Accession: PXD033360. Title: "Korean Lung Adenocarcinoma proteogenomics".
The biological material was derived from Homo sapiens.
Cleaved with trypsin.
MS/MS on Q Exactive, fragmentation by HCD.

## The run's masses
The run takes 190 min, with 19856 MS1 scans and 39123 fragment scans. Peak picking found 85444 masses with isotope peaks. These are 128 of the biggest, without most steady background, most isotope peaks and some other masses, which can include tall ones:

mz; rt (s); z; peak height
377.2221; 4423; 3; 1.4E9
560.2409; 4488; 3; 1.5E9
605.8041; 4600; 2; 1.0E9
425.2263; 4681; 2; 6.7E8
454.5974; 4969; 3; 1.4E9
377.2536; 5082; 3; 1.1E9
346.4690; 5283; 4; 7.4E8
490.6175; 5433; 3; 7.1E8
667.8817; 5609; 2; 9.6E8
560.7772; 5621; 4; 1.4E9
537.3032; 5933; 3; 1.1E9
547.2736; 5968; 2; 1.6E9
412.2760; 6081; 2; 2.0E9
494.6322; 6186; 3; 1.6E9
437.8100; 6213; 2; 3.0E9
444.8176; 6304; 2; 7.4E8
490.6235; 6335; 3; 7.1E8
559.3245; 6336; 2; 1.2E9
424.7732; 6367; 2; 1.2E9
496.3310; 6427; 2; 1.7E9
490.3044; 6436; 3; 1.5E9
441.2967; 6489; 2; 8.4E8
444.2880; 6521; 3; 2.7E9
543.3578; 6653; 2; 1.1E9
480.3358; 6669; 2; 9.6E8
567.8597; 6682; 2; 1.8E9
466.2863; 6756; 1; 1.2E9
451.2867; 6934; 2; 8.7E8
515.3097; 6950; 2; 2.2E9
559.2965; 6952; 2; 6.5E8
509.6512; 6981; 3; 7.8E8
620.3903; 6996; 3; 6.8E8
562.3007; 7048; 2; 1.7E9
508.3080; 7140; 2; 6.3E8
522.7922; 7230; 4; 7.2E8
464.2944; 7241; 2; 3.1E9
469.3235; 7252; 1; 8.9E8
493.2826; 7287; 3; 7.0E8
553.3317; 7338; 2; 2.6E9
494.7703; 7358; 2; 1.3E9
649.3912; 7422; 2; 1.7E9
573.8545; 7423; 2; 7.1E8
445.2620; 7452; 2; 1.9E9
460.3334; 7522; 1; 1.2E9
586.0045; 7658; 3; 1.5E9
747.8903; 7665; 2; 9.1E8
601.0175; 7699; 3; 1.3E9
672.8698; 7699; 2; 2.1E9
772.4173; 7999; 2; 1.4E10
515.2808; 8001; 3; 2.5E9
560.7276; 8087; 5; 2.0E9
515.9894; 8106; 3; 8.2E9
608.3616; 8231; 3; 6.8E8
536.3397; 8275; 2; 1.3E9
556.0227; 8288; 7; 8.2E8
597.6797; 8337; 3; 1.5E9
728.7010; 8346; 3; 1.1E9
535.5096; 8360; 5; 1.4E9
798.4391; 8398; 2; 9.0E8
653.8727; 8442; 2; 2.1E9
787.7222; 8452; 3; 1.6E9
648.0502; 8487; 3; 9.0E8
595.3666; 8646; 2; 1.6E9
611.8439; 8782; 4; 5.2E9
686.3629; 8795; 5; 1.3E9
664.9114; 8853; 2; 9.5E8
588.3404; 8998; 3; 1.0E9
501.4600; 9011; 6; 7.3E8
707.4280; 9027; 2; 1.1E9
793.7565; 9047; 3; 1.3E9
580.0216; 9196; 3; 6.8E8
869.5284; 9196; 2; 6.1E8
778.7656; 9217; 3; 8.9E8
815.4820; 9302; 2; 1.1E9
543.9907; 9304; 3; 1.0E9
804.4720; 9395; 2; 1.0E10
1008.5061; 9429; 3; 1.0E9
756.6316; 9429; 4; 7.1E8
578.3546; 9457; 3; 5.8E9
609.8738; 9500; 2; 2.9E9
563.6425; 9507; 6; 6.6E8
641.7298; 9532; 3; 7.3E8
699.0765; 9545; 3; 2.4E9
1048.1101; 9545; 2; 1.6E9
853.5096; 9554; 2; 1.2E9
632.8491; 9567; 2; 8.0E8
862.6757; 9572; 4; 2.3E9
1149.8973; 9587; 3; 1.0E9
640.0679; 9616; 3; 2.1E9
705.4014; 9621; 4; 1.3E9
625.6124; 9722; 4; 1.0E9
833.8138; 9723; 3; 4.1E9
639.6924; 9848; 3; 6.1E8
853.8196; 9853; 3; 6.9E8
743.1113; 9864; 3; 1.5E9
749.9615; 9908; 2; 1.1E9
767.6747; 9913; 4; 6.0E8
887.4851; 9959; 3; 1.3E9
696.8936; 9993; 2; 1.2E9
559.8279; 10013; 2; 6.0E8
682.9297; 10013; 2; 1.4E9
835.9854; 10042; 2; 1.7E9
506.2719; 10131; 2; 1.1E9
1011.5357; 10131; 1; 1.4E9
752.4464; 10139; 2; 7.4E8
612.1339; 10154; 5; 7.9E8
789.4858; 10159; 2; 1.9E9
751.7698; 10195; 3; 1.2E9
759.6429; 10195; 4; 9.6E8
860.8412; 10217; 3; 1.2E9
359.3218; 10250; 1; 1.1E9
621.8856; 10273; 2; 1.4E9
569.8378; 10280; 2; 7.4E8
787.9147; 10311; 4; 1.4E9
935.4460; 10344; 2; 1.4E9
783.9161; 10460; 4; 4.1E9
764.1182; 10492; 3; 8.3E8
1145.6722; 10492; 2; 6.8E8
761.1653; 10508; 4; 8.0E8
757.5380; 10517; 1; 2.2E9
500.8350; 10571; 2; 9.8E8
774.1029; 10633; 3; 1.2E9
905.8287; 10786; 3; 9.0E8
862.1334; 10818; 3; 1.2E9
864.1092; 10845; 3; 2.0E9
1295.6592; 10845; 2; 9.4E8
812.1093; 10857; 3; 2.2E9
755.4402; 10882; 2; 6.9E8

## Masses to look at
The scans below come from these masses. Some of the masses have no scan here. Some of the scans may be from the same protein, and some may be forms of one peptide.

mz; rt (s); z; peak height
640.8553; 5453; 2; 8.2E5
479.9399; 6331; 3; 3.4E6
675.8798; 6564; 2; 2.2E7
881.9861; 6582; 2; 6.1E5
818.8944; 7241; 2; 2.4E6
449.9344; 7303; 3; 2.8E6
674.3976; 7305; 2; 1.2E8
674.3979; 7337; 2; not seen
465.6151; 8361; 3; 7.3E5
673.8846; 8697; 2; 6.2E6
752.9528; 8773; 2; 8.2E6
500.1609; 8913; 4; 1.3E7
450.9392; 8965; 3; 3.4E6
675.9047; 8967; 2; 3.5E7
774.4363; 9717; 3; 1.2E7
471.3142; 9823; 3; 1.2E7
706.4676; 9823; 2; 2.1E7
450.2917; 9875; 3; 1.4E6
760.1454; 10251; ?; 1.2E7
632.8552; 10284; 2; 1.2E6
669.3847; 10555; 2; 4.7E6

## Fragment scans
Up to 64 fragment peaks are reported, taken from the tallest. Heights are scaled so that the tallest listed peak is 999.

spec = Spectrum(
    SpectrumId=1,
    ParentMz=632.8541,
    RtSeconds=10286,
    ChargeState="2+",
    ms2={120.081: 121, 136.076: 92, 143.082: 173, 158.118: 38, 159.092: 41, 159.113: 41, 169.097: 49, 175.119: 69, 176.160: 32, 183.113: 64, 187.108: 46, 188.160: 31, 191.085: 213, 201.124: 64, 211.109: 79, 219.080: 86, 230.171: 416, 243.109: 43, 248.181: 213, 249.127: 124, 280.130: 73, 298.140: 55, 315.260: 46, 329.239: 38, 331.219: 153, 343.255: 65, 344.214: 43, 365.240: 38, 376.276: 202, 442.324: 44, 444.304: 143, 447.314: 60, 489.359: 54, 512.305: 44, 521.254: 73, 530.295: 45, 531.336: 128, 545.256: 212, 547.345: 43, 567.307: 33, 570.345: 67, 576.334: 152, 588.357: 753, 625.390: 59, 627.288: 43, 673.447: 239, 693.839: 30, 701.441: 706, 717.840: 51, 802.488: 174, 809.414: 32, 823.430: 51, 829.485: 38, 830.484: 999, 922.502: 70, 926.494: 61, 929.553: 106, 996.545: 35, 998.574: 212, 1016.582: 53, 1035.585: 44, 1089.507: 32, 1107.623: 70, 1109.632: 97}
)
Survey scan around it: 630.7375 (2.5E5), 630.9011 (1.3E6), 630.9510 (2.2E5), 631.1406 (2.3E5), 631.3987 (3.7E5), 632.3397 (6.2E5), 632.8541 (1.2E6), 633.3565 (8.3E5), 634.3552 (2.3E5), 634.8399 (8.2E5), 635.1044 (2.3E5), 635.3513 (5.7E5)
First choice: [TMT6plex]-TLSGLEVSMV
ID confidence: high
Runners-up: -
From: Glutathione reductase, mitochondrial (GSR, P00390)
Matched peaks:
| m/z | ion |
|---|---|
| 249.127 | y2 |
| 331.219 | b1 |
| 444.304 | b2 |
| 531.336 | b3 |
| 588.357 | b4 |
| 701.441 | b5 |
| 830.484 | b6 |
| 929.553 | b7 |
| 1016.582 | b8 |
| 570.345 | b4-H2O |
| 998.574 | b8-H2O |
| 673.447 | a5 |
| 802.488 | a6 |
| 159.113 | int(VS-CO) |
| 169.097 | int(VS-H2O) |
| 183.113 | int(LS-H2O) |
| 187.108 | int(VS) |
| 191.085 | int(SM-CO) |
| 201.124 | int(LS) |
| 219.080 | int(SM) |
| 230.171 | whole tag |

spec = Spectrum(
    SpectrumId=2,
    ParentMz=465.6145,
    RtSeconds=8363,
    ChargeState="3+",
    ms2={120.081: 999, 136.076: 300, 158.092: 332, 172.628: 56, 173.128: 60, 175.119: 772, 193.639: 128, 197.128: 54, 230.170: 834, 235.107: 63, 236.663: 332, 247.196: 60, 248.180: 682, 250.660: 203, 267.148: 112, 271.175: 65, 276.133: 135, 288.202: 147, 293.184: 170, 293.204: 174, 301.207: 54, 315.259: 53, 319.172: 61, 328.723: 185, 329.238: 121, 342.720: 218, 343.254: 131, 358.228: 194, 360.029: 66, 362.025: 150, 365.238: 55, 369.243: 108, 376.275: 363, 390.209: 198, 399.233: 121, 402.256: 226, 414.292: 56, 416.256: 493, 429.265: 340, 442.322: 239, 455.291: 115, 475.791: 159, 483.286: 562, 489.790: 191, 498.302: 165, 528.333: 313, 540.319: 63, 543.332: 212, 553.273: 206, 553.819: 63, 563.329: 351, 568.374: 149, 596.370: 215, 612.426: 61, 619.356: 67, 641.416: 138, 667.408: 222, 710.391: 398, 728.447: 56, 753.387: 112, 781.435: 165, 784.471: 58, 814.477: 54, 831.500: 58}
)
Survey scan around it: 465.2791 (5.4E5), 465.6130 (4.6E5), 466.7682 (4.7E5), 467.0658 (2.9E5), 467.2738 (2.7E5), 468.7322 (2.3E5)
First choice: [TMT6plex]-RNLAFFQLR at M+1
ID confidence: high
Runners-up: -
From: Inhibitor of nuclear factor kappa-B kinase subunit beta (IKBKB, O14920)
Matched peaks:
| m/z | ion |
|---|---|
| 175.119 | y1 |
| 288.202 | y2 |
| 416.256 | y3 |
| 563.329 | y4 |
| 710.391 | y5 |
| 781.435 | y6 |
| 193.639 | b1^2+ |
| 250.660 | b2^2+ |
| 342.720 | b4^2+ |
| 831.500 | b5 |
| 489.790 | b6^2+ |
| 553.819 | b7^2+ |
| 158.092 | y1-NH3 |
| 271.175 | y2-NH3 |
| 399.233 | y3-NH3 |
| 483.286 | b2-NH3 |
| 596.370 | b3-NH3 |
| 667.408 | b4-NH3 |
| 814.477 | b5-NH3 |
| 276.133 | int(FQ) |
| 120.081 | Imm-F |
| 230.170 | whole tag |

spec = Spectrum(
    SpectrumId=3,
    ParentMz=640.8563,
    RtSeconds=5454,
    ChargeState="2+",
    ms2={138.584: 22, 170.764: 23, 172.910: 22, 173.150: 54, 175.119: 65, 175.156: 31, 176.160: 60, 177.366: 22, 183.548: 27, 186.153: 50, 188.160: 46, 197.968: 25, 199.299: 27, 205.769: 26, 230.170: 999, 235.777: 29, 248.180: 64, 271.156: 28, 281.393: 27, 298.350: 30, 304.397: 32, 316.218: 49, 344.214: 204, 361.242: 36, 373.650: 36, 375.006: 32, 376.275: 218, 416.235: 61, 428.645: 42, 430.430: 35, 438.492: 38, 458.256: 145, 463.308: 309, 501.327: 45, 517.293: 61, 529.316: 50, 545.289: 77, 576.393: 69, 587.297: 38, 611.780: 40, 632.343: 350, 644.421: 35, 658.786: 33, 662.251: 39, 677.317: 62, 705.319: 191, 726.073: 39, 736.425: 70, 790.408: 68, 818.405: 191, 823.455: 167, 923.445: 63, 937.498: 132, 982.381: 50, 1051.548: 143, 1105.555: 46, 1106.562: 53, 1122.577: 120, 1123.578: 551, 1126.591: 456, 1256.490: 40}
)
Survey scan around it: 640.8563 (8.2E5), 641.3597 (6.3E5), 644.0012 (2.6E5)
First choice: [TMT6plex]-NNSC[Carbamidomethyl]LSK[TMT6plex]
ID confidence: high
Runners-up: -
From: Inhibitor of nuclear factor kappa-B kinase subunit beta (IKBKB, O14920)
Matched peaks:
| m/z | ion |
|---|---|
| 376.275 | y1 |
| 463.308 | y2 |
| 576.393 | y3 |
| 736.425 | y4 |
| 823.455 | y5 |
| 937.498 | y6 |
| 344.214 | b1 |
| 458.256 | b2 |
| 545.289 | b3 |
| 705.319 | b4 |
| 818.405 | b5 |
| 316.218 | a1 |
| 517.293 | a3 |
| 790.408 | a5 |
| 632.343 | precursor-NH3^2+ |
| 230.170 | whole tag |

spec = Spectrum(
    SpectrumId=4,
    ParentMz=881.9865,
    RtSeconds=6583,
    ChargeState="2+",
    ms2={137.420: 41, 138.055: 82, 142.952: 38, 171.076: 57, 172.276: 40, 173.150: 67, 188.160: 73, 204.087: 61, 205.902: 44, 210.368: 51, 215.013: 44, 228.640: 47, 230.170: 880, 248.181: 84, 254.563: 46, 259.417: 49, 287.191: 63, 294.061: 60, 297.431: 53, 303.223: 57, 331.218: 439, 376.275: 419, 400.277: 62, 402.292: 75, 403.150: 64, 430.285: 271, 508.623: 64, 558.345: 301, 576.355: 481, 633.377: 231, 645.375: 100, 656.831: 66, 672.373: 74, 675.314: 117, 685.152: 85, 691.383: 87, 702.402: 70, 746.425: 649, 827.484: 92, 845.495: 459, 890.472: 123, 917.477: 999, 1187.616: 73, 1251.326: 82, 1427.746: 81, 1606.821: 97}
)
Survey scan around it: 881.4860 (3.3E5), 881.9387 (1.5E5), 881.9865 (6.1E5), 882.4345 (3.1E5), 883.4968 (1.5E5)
First choice: [TMT6plex]-TVQSTVPEDAEK[TMT6plex] at M+1
ID confidence: high
Runners-up: -
From: Dedicator of cytokinesis protein 11 (DOCK11, Q5JSL3)
Matched peaks:
| m/z | ion |
|---|---|
| 376.275 | y1 |
| 576.355 | y3 |
| 691.383 | y4 |
| 917.477 | y6 |
| 331.218 | b1 |
| 430.285 | b2 |
| 558.345 | b3 |
| 645.375 | b4 |
| 746.425 | b5 |
| 845.495 | b6 |
| 827.484 | b6-H2O |
| 303.223 | a1 |
| 402.292 | a2 |
| 230.170 | whole tag |

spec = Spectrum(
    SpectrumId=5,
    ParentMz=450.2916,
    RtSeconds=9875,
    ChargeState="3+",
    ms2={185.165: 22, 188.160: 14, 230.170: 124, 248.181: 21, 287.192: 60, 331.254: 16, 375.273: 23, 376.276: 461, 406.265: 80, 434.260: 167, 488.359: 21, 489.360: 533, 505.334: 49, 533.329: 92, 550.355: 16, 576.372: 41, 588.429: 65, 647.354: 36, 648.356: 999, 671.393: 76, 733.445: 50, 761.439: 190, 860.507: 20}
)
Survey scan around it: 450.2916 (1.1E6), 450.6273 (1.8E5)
First choice: [TMT6plex]-GFVDLVIK[TMT6plex]
ID confidence: high
Runners-up: -
From: NADH-cytochrome b5 reductase 3 (CYB5R3, P00387)
Matched peaks:
| m/z | ion |
|---|---|
| 376.276 | y1 |
| 489.360 | y2 |
| 588.429 | y3 |
| 287.192 | b1 |
| 434.260 | b2 |
| 533.329 | b3 |
| 648.356 | b4 |
| 761.439 | b5 |
| 860.507 | b6 |
| 406.265 | a2 |
| 505.334 | a3 |
| 733.445 | a5 |
| 230.170 | whole tag |

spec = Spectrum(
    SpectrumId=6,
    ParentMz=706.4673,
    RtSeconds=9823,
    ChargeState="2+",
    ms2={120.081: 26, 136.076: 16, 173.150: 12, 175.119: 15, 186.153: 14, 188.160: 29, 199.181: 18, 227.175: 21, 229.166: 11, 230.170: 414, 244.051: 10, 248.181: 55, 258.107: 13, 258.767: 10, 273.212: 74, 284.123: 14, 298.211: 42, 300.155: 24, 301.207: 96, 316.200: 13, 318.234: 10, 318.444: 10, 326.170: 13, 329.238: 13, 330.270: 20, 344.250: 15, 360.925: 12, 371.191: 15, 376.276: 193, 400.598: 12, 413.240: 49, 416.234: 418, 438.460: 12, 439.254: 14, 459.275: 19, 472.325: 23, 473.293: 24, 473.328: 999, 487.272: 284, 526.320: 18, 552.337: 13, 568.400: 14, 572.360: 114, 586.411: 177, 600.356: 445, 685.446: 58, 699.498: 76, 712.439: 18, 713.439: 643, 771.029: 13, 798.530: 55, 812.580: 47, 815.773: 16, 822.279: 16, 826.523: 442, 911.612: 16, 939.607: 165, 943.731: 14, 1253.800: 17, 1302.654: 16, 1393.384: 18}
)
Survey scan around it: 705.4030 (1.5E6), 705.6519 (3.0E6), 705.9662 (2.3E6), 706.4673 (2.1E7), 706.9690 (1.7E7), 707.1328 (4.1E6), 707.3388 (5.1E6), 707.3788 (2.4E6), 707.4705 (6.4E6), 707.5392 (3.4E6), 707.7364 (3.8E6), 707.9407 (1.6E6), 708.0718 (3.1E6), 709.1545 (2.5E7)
First choice: [TMT6plex]-ADALLIIPK[TMT6plex]
ID confidence: high
Runners-up: -
From: T-complex protein 1 subunit zeta (CCT6A, P40227) (or a close relative)
Matched peaks:
| m/z | ion |
|---|---|
| 376.276 | y1 |
| 473.328 | y2 |
| 586.411 | y3 |
| 699.498 | y4 |
| 812.580 | y5 |
| 301.207 | b1 |
| 416.234 | b2 |
| 487.272 | b3 |
| 600.356 | b4 |
| 713.439 | b5 |
| 826.523 | b6 |
| 939.607 | b7 |
| 568.400 | y3-H2O |
| 273.212 | a1 |
| 459.275 | a3 |
| 572.360 | a4 |
| 685.446 | a5 |
| 798.530 | a6 |
| 911.612 | a7 |
| 199.181 | int(LL-CO) |
| 227.175 | int(LL) |
| 298.211 | int(ALL) |
| 300.155 | int(DAL) |
| 413.240 | int(DALL) |
| 230.170 | whole tag |

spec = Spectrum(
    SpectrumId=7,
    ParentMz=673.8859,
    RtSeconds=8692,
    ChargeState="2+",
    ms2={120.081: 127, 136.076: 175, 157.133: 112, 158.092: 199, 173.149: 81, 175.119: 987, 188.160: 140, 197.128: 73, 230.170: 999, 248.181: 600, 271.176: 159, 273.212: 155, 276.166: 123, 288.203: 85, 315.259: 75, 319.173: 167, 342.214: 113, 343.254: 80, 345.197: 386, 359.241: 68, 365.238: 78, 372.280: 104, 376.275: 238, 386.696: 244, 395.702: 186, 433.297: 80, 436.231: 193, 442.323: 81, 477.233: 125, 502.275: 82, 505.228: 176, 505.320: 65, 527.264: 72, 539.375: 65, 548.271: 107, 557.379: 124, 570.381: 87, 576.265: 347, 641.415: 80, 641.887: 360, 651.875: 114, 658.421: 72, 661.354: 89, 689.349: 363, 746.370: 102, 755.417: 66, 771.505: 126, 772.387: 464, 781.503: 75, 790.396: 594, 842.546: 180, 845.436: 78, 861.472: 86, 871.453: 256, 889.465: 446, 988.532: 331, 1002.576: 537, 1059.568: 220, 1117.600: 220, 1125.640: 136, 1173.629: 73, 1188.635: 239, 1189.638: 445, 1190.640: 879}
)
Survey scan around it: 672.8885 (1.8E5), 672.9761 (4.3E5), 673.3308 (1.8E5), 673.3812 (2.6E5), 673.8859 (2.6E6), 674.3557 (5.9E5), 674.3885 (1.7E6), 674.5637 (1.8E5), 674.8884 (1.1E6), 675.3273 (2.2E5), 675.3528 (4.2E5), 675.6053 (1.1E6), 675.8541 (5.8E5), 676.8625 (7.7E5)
First choice: [TMT6plex]-DC[Carbamidomethyl]ALTVVALR
ID confidence: high
Runners-up: -
From: Deubiquitinase OTUD6B (OTUD6B, Q8N6M0)
Matched peaks:
| m/z | ion |
|---|---|
| 175.119 | y1 |
| 288.203 | y2 |
| 359.241 | y3 |
| 557.379 | y5 |
| 658.421 | y6 |
| 771.505 | y7 |
| 842.546 | y8 |
| 1002.576 | y9 |
| 345.197 | b1 |
| 505.228 | b2 |
| 576.265 | b3 |
| 689.349 | b4 |
| 790.396 | b5 |
| 889.465 | b6 |
| 988.532 | b7 |
| 1059.568 | b8 |
| 158.092 | y1-NH3 |
| 271.176 | y2-NH3 |
| 342.214 | y3-NH3 |
| 772.387 | b5-H2O |
| 871.453 | b6-H2O |
| 477.233 | a2 |
| 548.271 | a3 |
| 661.354 | a4 |
| 861.472 | a6 |
| 230.170 | whole tag |

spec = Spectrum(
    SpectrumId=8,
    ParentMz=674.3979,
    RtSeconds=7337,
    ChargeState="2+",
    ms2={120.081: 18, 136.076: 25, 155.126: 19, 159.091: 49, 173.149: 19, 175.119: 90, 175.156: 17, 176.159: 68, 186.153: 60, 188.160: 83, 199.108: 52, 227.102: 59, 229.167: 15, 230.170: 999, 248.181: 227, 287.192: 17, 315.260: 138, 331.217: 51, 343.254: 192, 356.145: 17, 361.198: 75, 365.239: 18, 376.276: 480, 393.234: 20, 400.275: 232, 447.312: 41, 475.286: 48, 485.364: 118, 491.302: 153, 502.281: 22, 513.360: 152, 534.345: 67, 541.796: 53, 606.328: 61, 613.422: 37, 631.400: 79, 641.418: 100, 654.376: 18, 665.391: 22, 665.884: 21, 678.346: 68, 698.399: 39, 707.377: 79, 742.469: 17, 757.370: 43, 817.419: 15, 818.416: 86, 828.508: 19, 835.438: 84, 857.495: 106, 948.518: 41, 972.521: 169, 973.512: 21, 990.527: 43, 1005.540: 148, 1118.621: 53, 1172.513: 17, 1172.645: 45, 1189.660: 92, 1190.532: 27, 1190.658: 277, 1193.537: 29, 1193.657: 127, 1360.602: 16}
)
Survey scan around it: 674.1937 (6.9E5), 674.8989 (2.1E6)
First choice: [TMT6plex]-LGIQTDDK[TMT6plex]
ID confidence: high
Runners-up: -
From: Glutathione reductase, mitochondrial (GSR, P00390)
Matched peaks:
| m/z | ion |
|---|---|
| 376.276 | y1 |
| 491.302 | y2 |
| 606.328 | y3 |
| 707.377 | y4 |
| 835.438 | y5 |
| 948.518 | y6 |
| 1005.540 | y7 |
| 343.254 | b1 |
| 400.275 | b2 |
| 513.360 | b3 |
| 641.418 | b4 |
| 742.469 | b5 |
| 857.495 | b6 |
| 972.521 | b7 |
| 817.419 | y5-H2O |
| 818.416 | y5-NH3 |
| 315.260 | a1 |
| 485.364 | a3 |
| 613.422 | a4 |
| 665.391 | precursor-H2O^2+ |
| 665.884 | precursor-NH3^2+ |
| 230.170 | whole tag |

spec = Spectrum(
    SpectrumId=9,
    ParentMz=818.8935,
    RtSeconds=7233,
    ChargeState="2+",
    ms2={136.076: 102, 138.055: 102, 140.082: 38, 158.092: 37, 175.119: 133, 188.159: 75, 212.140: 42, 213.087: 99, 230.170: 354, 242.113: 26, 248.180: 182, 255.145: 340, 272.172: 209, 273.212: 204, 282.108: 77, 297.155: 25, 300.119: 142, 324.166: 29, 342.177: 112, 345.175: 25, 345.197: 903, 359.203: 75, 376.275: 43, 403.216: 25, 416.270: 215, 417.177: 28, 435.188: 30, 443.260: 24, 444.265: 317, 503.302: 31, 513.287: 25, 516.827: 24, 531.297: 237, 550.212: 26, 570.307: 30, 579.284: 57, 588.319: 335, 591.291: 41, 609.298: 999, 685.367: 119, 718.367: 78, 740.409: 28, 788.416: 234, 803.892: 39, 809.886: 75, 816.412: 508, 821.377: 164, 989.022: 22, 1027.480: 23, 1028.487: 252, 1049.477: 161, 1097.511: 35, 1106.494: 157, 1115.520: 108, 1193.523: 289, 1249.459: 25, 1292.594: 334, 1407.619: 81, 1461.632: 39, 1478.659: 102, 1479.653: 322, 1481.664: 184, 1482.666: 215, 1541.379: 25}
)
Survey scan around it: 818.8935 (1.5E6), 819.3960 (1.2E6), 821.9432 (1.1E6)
First choice: [TMT6plex]-DVSGPMPDSYSPR
ID confidence: high
Runners-up: -
From: Valine--tRNA ligase (VARS1, P26640)
Matched peaks:
| m/z | ion |
|---|---|
| 175.119 | y1 |
| 272.172 | y2 |
| 359.203 | y3 |
| 609.298 | y5 |
| 821.377 | y7 |
| 1049.477 | y9 |
| 1106.494 | y10 |
| 1193.523 | y11 |
| 1292.594 | y12 |
| 345.197 | b1 |
| 444.265 | b2 |
| 531.297 | b3 |
| 588.319 | b4 |
| 685.367 | b5 |
| 816.412 | b6 |
| 1028.487 | b8 |
| 1115.520 | b9 |
| 158.092 | y1-NH3 |
| 255.145 | y2-NH3 |
| 342.177 | y3-NH3 |
| 591.291 | y5-H2O |
| 513.287 | b3-H2O |
| 570.307 | b4-H2O |
| 1097.511 | b9-H2O |
| 416.270 | a2 |
| 503.302 | a3 |
| 788.416 | a6 |
| 809.886 | precursor-H2O^2+ |
| 213.087 | int(PD) |
| 242.113 | int(SGP) |
| 282.108 | int(PDS-H2O) |
| 300.119 | int(PDS) |
| 435.188 | int(SYSP) |
| 550.212 | int(PDSYS) |
| 136.076 | Imm-Y |
| 230.170 | whole tag |

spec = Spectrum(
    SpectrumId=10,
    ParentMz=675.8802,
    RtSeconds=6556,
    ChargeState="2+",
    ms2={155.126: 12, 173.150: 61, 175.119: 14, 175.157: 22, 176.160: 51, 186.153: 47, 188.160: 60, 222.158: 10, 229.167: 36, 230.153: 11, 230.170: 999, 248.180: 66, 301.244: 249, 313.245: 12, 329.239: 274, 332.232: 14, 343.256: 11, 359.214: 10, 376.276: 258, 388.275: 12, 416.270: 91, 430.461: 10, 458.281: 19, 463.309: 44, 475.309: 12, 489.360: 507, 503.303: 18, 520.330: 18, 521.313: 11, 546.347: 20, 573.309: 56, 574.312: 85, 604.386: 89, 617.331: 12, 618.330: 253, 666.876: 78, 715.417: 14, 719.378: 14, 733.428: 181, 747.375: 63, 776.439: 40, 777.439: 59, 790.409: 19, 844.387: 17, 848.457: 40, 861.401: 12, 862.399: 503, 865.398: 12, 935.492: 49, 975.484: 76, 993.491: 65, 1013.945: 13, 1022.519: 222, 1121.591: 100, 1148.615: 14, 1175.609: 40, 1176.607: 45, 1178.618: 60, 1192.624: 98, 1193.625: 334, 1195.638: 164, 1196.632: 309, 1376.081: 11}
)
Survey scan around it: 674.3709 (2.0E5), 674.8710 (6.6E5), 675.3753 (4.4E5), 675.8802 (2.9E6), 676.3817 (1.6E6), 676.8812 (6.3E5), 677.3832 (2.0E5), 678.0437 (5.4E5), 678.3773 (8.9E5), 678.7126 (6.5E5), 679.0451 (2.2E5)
First choice: [TMT6plex]-VSSDEDLK[TMT6plex]
ID confidence: high
Runners-up: -
From: Sorting nexin-5 (SNX5, Q9Y5X3)
Matched peaks:
| m/z | ion |
|---|---|
| 376.276 | y1 |
| 489.360 | y2 |
| 604.386 | y3 |
| 733.428 | y4 |
| 848.457 | y5 |
| 935.492 | y6 |
| 1022.519 | y7 |
| 329.239 | b1 |
| 416.270 | b2 |
| 503.303 | b3 |
| 618.330 | b4 |
| 747.375 | b5 |
| 862.399 | b6 |
| 975.484 | b7 |
| 715.417 | y4-H2O |
| 844.387 | b6-H2O |
| 301.244 | a1 |
| 388.275 | a2 |
| 475.309 | a3 |
| 719.378 | a5 |
| 666.876 | precursor-H2O^2+ |
| 230.170 | whole tag |

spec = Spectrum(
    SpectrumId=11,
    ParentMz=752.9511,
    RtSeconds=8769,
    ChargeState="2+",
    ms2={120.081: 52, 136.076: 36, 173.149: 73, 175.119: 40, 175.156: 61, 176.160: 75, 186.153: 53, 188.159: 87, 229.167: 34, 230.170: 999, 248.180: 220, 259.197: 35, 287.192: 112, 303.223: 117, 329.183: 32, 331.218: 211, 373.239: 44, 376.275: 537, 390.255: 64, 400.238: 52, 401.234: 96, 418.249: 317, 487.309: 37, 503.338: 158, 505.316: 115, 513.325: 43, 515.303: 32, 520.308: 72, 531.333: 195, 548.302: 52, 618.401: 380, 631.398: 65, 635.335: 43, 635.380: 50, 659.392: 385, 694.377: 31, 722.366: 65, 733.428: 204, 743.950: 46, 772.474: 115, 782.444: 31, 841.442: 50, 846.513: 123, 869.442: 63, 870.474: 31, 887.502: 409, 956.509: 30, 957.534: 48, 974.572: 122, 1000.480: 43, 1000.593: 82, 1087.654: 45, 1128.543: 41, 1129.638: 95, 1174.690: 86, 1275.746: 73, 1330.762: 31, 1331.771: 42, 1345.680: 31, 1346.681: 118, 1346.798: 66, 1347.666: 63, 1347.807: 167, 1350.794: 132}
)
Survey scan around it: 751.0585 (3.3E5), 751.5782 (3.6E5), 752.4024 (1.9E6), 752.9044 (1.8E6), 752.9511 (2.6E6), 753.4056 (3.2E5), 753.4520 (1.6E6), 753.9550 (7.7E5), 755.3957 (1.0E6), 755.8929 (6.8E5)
First choice: [TMT6plex]-TSIQIDLEK[TMT6plex]
ID confidence: high
Runners-up: -
From: Inhibitor of nuclear factor kappa-B kinase subunit beta (IKBKB, O14920)
Matched peaks:
| m/z | ion |
|---|---|
| 376.275 | y1 |
| 505.316 | y2 |
| 618.401 | y3 |
| 733.428 | y4 |
| 846.513 | y5 |
| 974.572 | y6 |
| 1087.654 | y7 |
| 1174.690 | y8 |
| 331.218 | b1 |
| 418.249 | b2 |
| 531.333 | b3 |
| 659.392 | b4 |
| 772.474 | b5 |
| 887.502 | b6 |
| 1000.593 | b7 |
| 1129.638 | b8 |
| 487.309 | y2-H2O |
| 400.238 | b2-H2O |
| 513.325 | b3-H2O |
| 870.474 | b6-NH3 |
| 303.223 | a1 |
| 390.255 | a2 |
| 503.338 | a3 |
| 631.398 | a4 |
| 743.950 | precursor-H2O^2+ |
| 329.183 | int(SIQ) |
| 230.170 | whole tag |
Likely co-fragmented peptide: [TMT6plex]-GNFSSFMQK[TMT6plex]/2 at m/z 752.40, with b2 401.234, b3 548.302, b4 635.335, b5 722.366, y4 782.444, y6 956.509, b7 1000.480

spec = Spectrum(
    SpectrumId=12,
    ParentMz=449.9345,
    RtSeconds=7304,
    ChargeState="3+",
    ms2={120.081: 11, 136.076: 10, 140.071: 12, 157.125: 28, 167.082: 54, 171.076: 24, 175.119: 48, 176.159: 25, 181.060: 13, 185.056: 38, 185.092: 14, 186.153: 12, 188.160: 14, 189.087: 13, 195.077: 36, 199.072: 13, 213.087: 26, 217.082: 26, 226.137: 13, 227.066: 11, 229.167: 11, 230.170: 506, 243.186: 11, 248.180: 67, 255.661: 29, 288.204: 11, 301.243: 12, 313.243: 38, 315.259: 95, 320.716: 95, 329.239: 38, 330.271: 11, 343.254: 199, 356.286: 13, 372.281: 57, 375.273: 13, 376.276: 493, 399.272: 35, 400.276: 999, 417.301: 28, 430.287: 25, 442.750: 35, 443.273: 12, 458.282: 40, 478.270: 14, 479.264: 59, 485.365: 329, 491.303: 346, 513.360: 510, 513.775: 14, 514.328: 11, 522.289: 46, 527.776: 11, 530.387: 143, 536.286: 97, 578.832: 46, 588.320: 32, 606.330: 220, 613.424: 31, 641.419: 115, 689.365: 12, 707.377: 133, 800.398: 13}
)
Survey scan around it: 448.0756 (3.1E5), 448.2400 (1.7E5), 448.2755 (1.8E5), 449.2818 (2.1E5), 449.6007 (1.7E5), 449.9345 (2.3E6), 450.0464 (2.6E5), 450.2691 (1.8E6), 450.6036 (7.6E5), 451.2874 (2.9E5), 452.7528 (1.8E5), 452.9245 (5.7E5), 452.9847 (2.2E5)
Same neutral mass as scan 8, in a different charge state. Shared peaks include that scan's b1, b2, b3, b4, y1, y2, y3 and y4.
First choice: [TMT6plex]-LGIQTDDK[TMT6plex]
ID confidence: high
Runners-up: -
From: Glutathione reductase, mitochondrial (GSR, P00390)
Matched peaks:
| m/z | ion |
|---|---|
| 376.276 | y1 |
| 491.303 | y2 |
| 606.330 | y3 |
| 707.377 | y4 |
| 343.254 | b1 |
| 400.276 | b2 |
| 513.360 | b3 |
| 641.419 | b4 |
| 588.320 | y3-H2O |
| 689.365 | y4-H2O |
| 315.259 | a1 |
| 372.281 | a2 |
| 485.365 | a3 |
| 613.424 | a4 |
| 189.087 | int(TD-CO) |
| 199.072 | int(TD-H2O) |
| 217.082 | int(TD) |
| 230.170 | whole tag |

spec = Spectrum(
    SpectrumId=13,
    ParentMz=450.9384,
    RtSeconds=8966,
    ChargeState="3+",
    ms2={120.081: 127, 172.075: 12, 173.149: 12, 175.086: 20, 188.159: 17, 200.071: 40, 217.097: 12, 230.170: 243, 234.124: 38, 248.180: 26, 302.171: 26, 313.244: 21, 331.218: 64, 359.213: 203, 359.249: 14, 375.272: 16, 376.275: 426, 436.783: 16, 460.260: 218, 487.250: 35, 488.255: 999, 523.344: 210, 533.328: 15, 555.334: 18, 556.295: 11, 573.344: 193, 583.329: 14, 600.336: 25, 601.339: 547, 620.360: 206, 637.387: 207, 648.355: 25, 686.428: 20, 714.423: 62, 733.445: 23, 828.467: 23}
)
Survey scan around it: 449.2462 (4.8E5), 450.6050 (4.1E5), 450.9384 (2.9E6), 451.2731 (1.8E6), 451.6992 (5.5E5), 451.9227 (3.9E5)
First choice: [TMT6plex]-EELINFK[TMT6plex]
ID confidence: high
Runners-up: -
From: Sorting nexin-5 (SNX5, Q9Y5X3)
Matched peaks:
| m/z | ion |
|---|---|
| 376.275 | y1 |
| 523.344 | y2 |
| 637.387 | y3 |
| 359.213 | b1 |
| 488.255 | b2 |
| 601.339 | b3 |
| 714.423 | b4 |
| 828.467 | b5 |
| 359.249 | y1-NH3 |
| 620.360 | y3-NH3 |
| 733.445 | y4-NH3 |
| 583.329 | b3-H2O |
| 331.218 | a1 |
| 460.260 | a2 |
| 573.344 | a3 |
| 686.428 | a4 |
| 120.081 | Imm-F |
| 230.170 | whole tag |

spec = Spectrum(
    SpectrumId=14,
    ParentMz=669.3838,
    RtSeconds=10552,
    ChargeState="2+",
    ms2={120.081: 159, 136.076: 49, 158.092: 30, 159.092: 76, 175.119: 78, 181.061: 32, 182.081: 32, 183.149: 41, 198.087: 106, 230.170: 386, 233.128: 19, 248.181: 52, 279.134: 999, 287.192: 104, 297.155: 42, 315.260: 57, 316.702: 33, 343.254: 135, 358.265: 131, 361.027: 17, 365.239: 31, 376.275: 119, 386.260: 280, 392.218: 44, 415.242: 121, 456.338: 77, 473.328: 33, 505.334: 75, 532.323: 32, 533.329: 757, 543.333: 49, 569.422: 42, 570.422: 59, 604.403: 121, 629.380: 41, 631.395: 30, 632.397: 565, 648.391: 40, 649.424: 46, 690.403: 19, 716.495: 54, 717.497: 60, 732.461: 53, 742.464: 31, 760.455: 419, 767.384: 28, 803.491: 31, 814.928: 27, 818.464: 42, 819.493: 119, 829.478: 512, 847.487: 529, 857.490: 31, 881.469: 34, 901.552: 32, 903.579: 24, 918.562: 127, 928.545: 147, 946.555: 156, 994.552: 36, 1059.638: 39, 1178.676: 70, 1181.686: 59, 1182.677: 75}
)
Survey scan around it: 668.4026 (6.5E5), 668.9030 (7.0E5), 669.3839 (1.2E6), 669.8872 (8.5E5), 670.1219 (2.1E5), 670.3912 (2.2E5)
First choice: [TMT6plex]-GVFVQSVLPY
ID confidence: high
Runners-up: -
From: Very-long-chain 3-oxoacyl-CoA reductase (HSD17B12, Q53GQ0)
Matched peaks:
| m/z | ion |
|---|---|
| 182.081 | y1 |
| 279.134 | y2 |
| 392.218 | y3 |
| 287.192 | b1 |
| 386.260 | b2 |
| 533.329 | b3 |
| 632.397 | b4 |
| 760.455 | b5 |
| 847.487 | b6 |
| 946.555 | b7 |
| 1059.638 | b8 |
| 829.478 | b6-H2O |
| 928.545 | b7-H2O |
| 358.265 | a2 |
| 505.334 | a3 |
| 604.403 | a4 |
| 732.461 | a5 |
| 819.493 | a6 |
| 918.562 | a7 |
| 120.081 | Imm-F |
| 136.076 | Imm-Y |
| 230.170 | whole tag |

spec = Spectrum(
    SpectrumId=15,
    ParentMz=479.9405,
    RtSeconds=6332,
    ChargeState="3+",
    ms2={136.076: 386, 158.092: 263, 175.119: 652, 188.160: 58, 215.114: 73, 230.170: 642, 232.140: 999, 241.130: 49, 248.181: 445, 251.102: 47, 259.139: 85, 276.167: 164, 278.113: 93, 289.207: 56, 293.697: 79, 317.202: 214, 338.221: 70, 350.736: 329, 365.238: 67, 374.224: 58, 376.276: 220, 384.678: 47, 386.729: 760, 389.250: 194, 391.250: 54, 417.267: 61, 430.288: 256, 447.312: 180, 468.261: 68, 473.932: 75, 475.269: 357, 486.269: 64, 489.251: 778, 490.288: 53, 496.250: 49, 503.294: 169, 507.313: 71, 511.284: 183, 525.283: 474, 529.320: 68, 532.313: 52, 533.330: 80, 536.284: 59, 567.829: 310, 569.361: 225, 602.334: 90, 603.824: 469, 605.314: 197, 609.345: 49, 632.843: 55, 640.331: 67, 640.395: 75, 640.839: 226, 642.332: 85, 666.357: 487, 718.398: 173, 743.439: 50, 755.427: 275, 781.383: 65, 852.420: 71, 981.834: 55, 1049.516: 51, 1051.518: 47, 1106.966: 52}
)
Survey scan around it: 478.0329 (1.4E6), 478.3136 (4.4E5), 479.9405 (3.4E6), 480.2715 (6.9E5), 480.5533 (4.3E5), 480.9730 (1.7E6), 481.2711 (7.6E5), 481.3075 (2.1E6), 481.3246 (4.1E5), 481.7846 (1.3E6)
First choice: [TMT6plex]-SLRADYNLTR
ID confidence: high
Runners-up: -
From: Valine--tRNA ligase (VARS1, P26640)
Matched peaks:
| m/z | ion |
|---|---|
| 175.119 | y1 |
| 276.167 | y2 |
| 389.250 | y3 |
| 503.294 | y4 |
| 666.357 | y5 |
| 781.383 | y6 |
| 852.420 | y7 |
| 317.202 | b1 |
| 430.288 | b2 |
| 293.697 | b3^2+ |
| 386.729 | b5^2+ |
| 468.261 | b6^2+ |
| 525.283 | b7^2+ |
| 158.092 | y1-NH3 |
| 259.139 | y2-NH3 |
| 486.269 | y4-NH3 |
| 496.250 | y8-NH3^2+ |
| 569.361 | b3-NH3 |
| 640.395 | b4-NH3 |
| 755.427 | b5-NH3 |
| 289.207 | a1 |
| 473.932 | precursor-H2O^3+ |
| 278.113 | int(YN) |
| 136.076 | Imm-Y |
| 230.170 | whole tag |

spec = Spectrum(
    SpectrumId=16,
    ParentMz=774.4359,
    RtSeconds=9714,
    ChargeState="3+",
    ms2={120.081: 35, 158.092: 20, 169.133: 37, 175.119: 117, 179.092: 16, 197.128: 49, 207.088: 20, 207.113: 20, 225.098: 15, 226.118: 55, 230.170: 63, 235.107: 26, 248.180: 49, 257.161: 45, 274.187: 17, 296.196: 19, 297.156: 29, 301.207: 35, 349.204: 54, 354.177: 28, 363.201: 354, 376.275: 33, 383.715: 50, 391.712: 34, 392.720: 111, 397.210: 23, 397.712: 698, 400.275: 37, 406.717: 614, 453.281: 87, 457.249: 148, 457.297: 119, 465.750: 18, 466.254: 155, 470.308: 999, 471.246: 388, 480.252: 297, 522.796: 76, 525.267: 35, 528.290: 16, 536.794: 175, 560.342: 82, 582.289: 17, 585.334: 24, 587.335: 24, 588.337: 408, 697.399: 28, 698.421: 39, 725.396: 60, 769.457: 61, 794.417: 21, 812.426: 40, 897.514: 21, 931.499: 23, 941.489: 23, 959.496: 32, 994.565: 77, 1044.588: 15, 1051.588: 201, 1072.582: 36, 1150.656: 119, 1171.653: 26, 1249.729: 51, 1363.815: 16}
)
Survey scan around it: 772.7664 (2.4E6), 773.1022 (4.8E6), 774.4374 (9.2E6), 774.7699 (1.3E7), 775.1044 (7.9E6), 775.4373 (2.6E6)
First choice: [TMT6plex]-AVGMHSFLVVGPQALDPVVR
ID confidence: high
Runners-up: -
From: Haloacid dehalogenase-like hydrolase domain-containing protein 3 (HDHD3, Q9BSH5)
Matched peaks:
| m/z | ion |
|---|---|
| 175.119 | y1 |
| 274.187 | y2 |
| 470.308 | y4 |
| 585.334 | y5 |
| 698.421 | y6 |
| 769.457 | y7 |
| 897.514 | y8 |
| 994.565 | y9 |
| 1051.588 | y10 |
| 1150.656 | y11 |
| 1249.729 | y12 |
| 301.207 | b1 |
| 400.275 | b2 |
| 457.297 | b3 |
| 588.337 | b4 |
| 725.396 | b5 |
| 363.201 | b5^2+ |
| 812.426 | b6 |
| 406.717 | b6^2+ |
| 959.496 | b7 |
| 480.252 | b7^2+ |
| 1072.582 | b8 |
| 536.794 | b8^2+ |
| 1171.653 | b9 |
| 158.092 | y1-NH3 |
| 257.161 | y2-NH3 |
| 453.281 | y4-NH3 |
| 794.417 | b6-H2O |
| 397.712 | b6-H2O^2+ |
| 941.489 | b7-H2O |
| 471.246 | b7-H2O^2+ |
| 560.342 | a4 |
| 697.399 | a5 |
| 931.499 | a7 |
| 1044.588 | a8 |
| 169.133 | int(PV-CO) |
| 197.128 | int(PV) |
| 207.088 | int(HS-H2O) |
| 207.113 | int(SF-CO) |
| 225.098 | int(HS) |
| 226.118 | int(PQ) |
| 235.107 | int(SF) |
| 296.196 | int(PVV) |
| 297.156 | int(PQA) |
| 354.177 | int(GPQA) |
| 397.210 | int(ALDP) |
| 525.267 | int(PQALD) |
| 120.081 | Imm-F |
| 230.170 | whole tag |

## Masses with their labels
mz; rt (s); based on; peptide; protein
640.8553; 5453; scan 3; [TMT6plex]-NNSC[Carbamidomethyl]LSK[TMT6plex]; IKBKB
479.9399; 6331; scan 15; [TMT6plex]-SLRADYNLTR; VARS1
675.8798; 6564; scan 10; [TMT6plex]-VSSDEDLK[TMT6plex]; SNX5
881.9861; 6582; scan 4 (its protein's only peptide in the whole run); [TMT6plex]-TVQSTVPEDAEK[TMT6plex] at M+1; DOCK11 (rests on one peptide)
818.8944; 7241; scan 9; [TMT6plex]-DVSGPMPDSYSPR; VARS1
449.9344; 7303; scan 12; [TMT6plex]-LGIQTDDK[TMT6plex]; GSR
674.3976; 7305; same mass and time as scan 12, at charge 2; [TMT6plex]-LGIQTDDK[TMT6plex]; GSR
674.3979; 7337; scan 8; [TMT6plex]-LGIQTDDK[TMT6plex]; GSR
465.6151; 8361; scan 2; [TMT6plex]-RNLAFFQLR at M+1; IKBKB
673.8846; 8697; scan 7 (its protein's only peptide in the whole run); [TMT6plex]-DC[Carbamidomethyl]ALTVVALR; OTUD6B (rests on one peptide)
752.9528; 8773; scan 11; [TMT6plex]-TSIQIDLEK[TMT6plex]; IKBKB
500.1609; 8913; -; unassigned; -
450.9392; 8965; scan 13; [TMT6plex]-EELINFK[TMT6plex]; SNX5
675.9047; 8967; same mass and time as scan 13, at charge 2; [TMT6plex]-EELINFK[TMT6plex]; SNX5
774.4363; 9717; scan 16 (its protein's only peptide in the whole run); [TMT6plex]-AVGMHSFLVVGPQALDPVVR; HDHD3 (rests on one peptide)
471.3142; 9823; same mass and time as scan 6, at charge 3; [TMT6plex]-ADALLIIPK[TMT6plex]; CCT6A (or a close relative)
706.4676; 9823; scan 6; [TMT6plex]-ADALLIIPK[TMT6plex]; CCT6A (or a close relative)
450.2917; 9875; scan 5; [TMT6plex]-GFVDLVIK[TMT6plex]; CYB5R3
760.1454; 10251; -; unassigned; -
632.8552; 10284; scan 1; [TMT6plex]-TLSGLEVSMV; GSR
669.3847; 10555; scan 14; [TMT6plex]-GVFVQSVLPY; HSD17B12

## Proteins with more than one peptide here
- Scans 1, 8 and 12: 2 peptides of Glutathione reductase, mitochondrial (GSR, P00390). These scans cover residues 301-310 and 347-354 of its 522 residues.
- Scans 2, 3 and 11: 3 peptides of Inhibitor of nuclear factor kappa-B kinase subunit beta (IKBKB, O14920). These scans cover residues 419-427, 461-467 and 488-496 of its 756 residues.
- Scans 9 and 15: 2 peptides of Valine--tRNA ligase (VARS1, P26640). These scans cover residues 291-303 and 1120-1129 of its 1264 residues.
- Scans 10 and 13: 2 peptides of Sorting nexin-5 (SNX5, Q9Y5X3). These scans cover residues 283-290 and 359-365 of its 404 residues.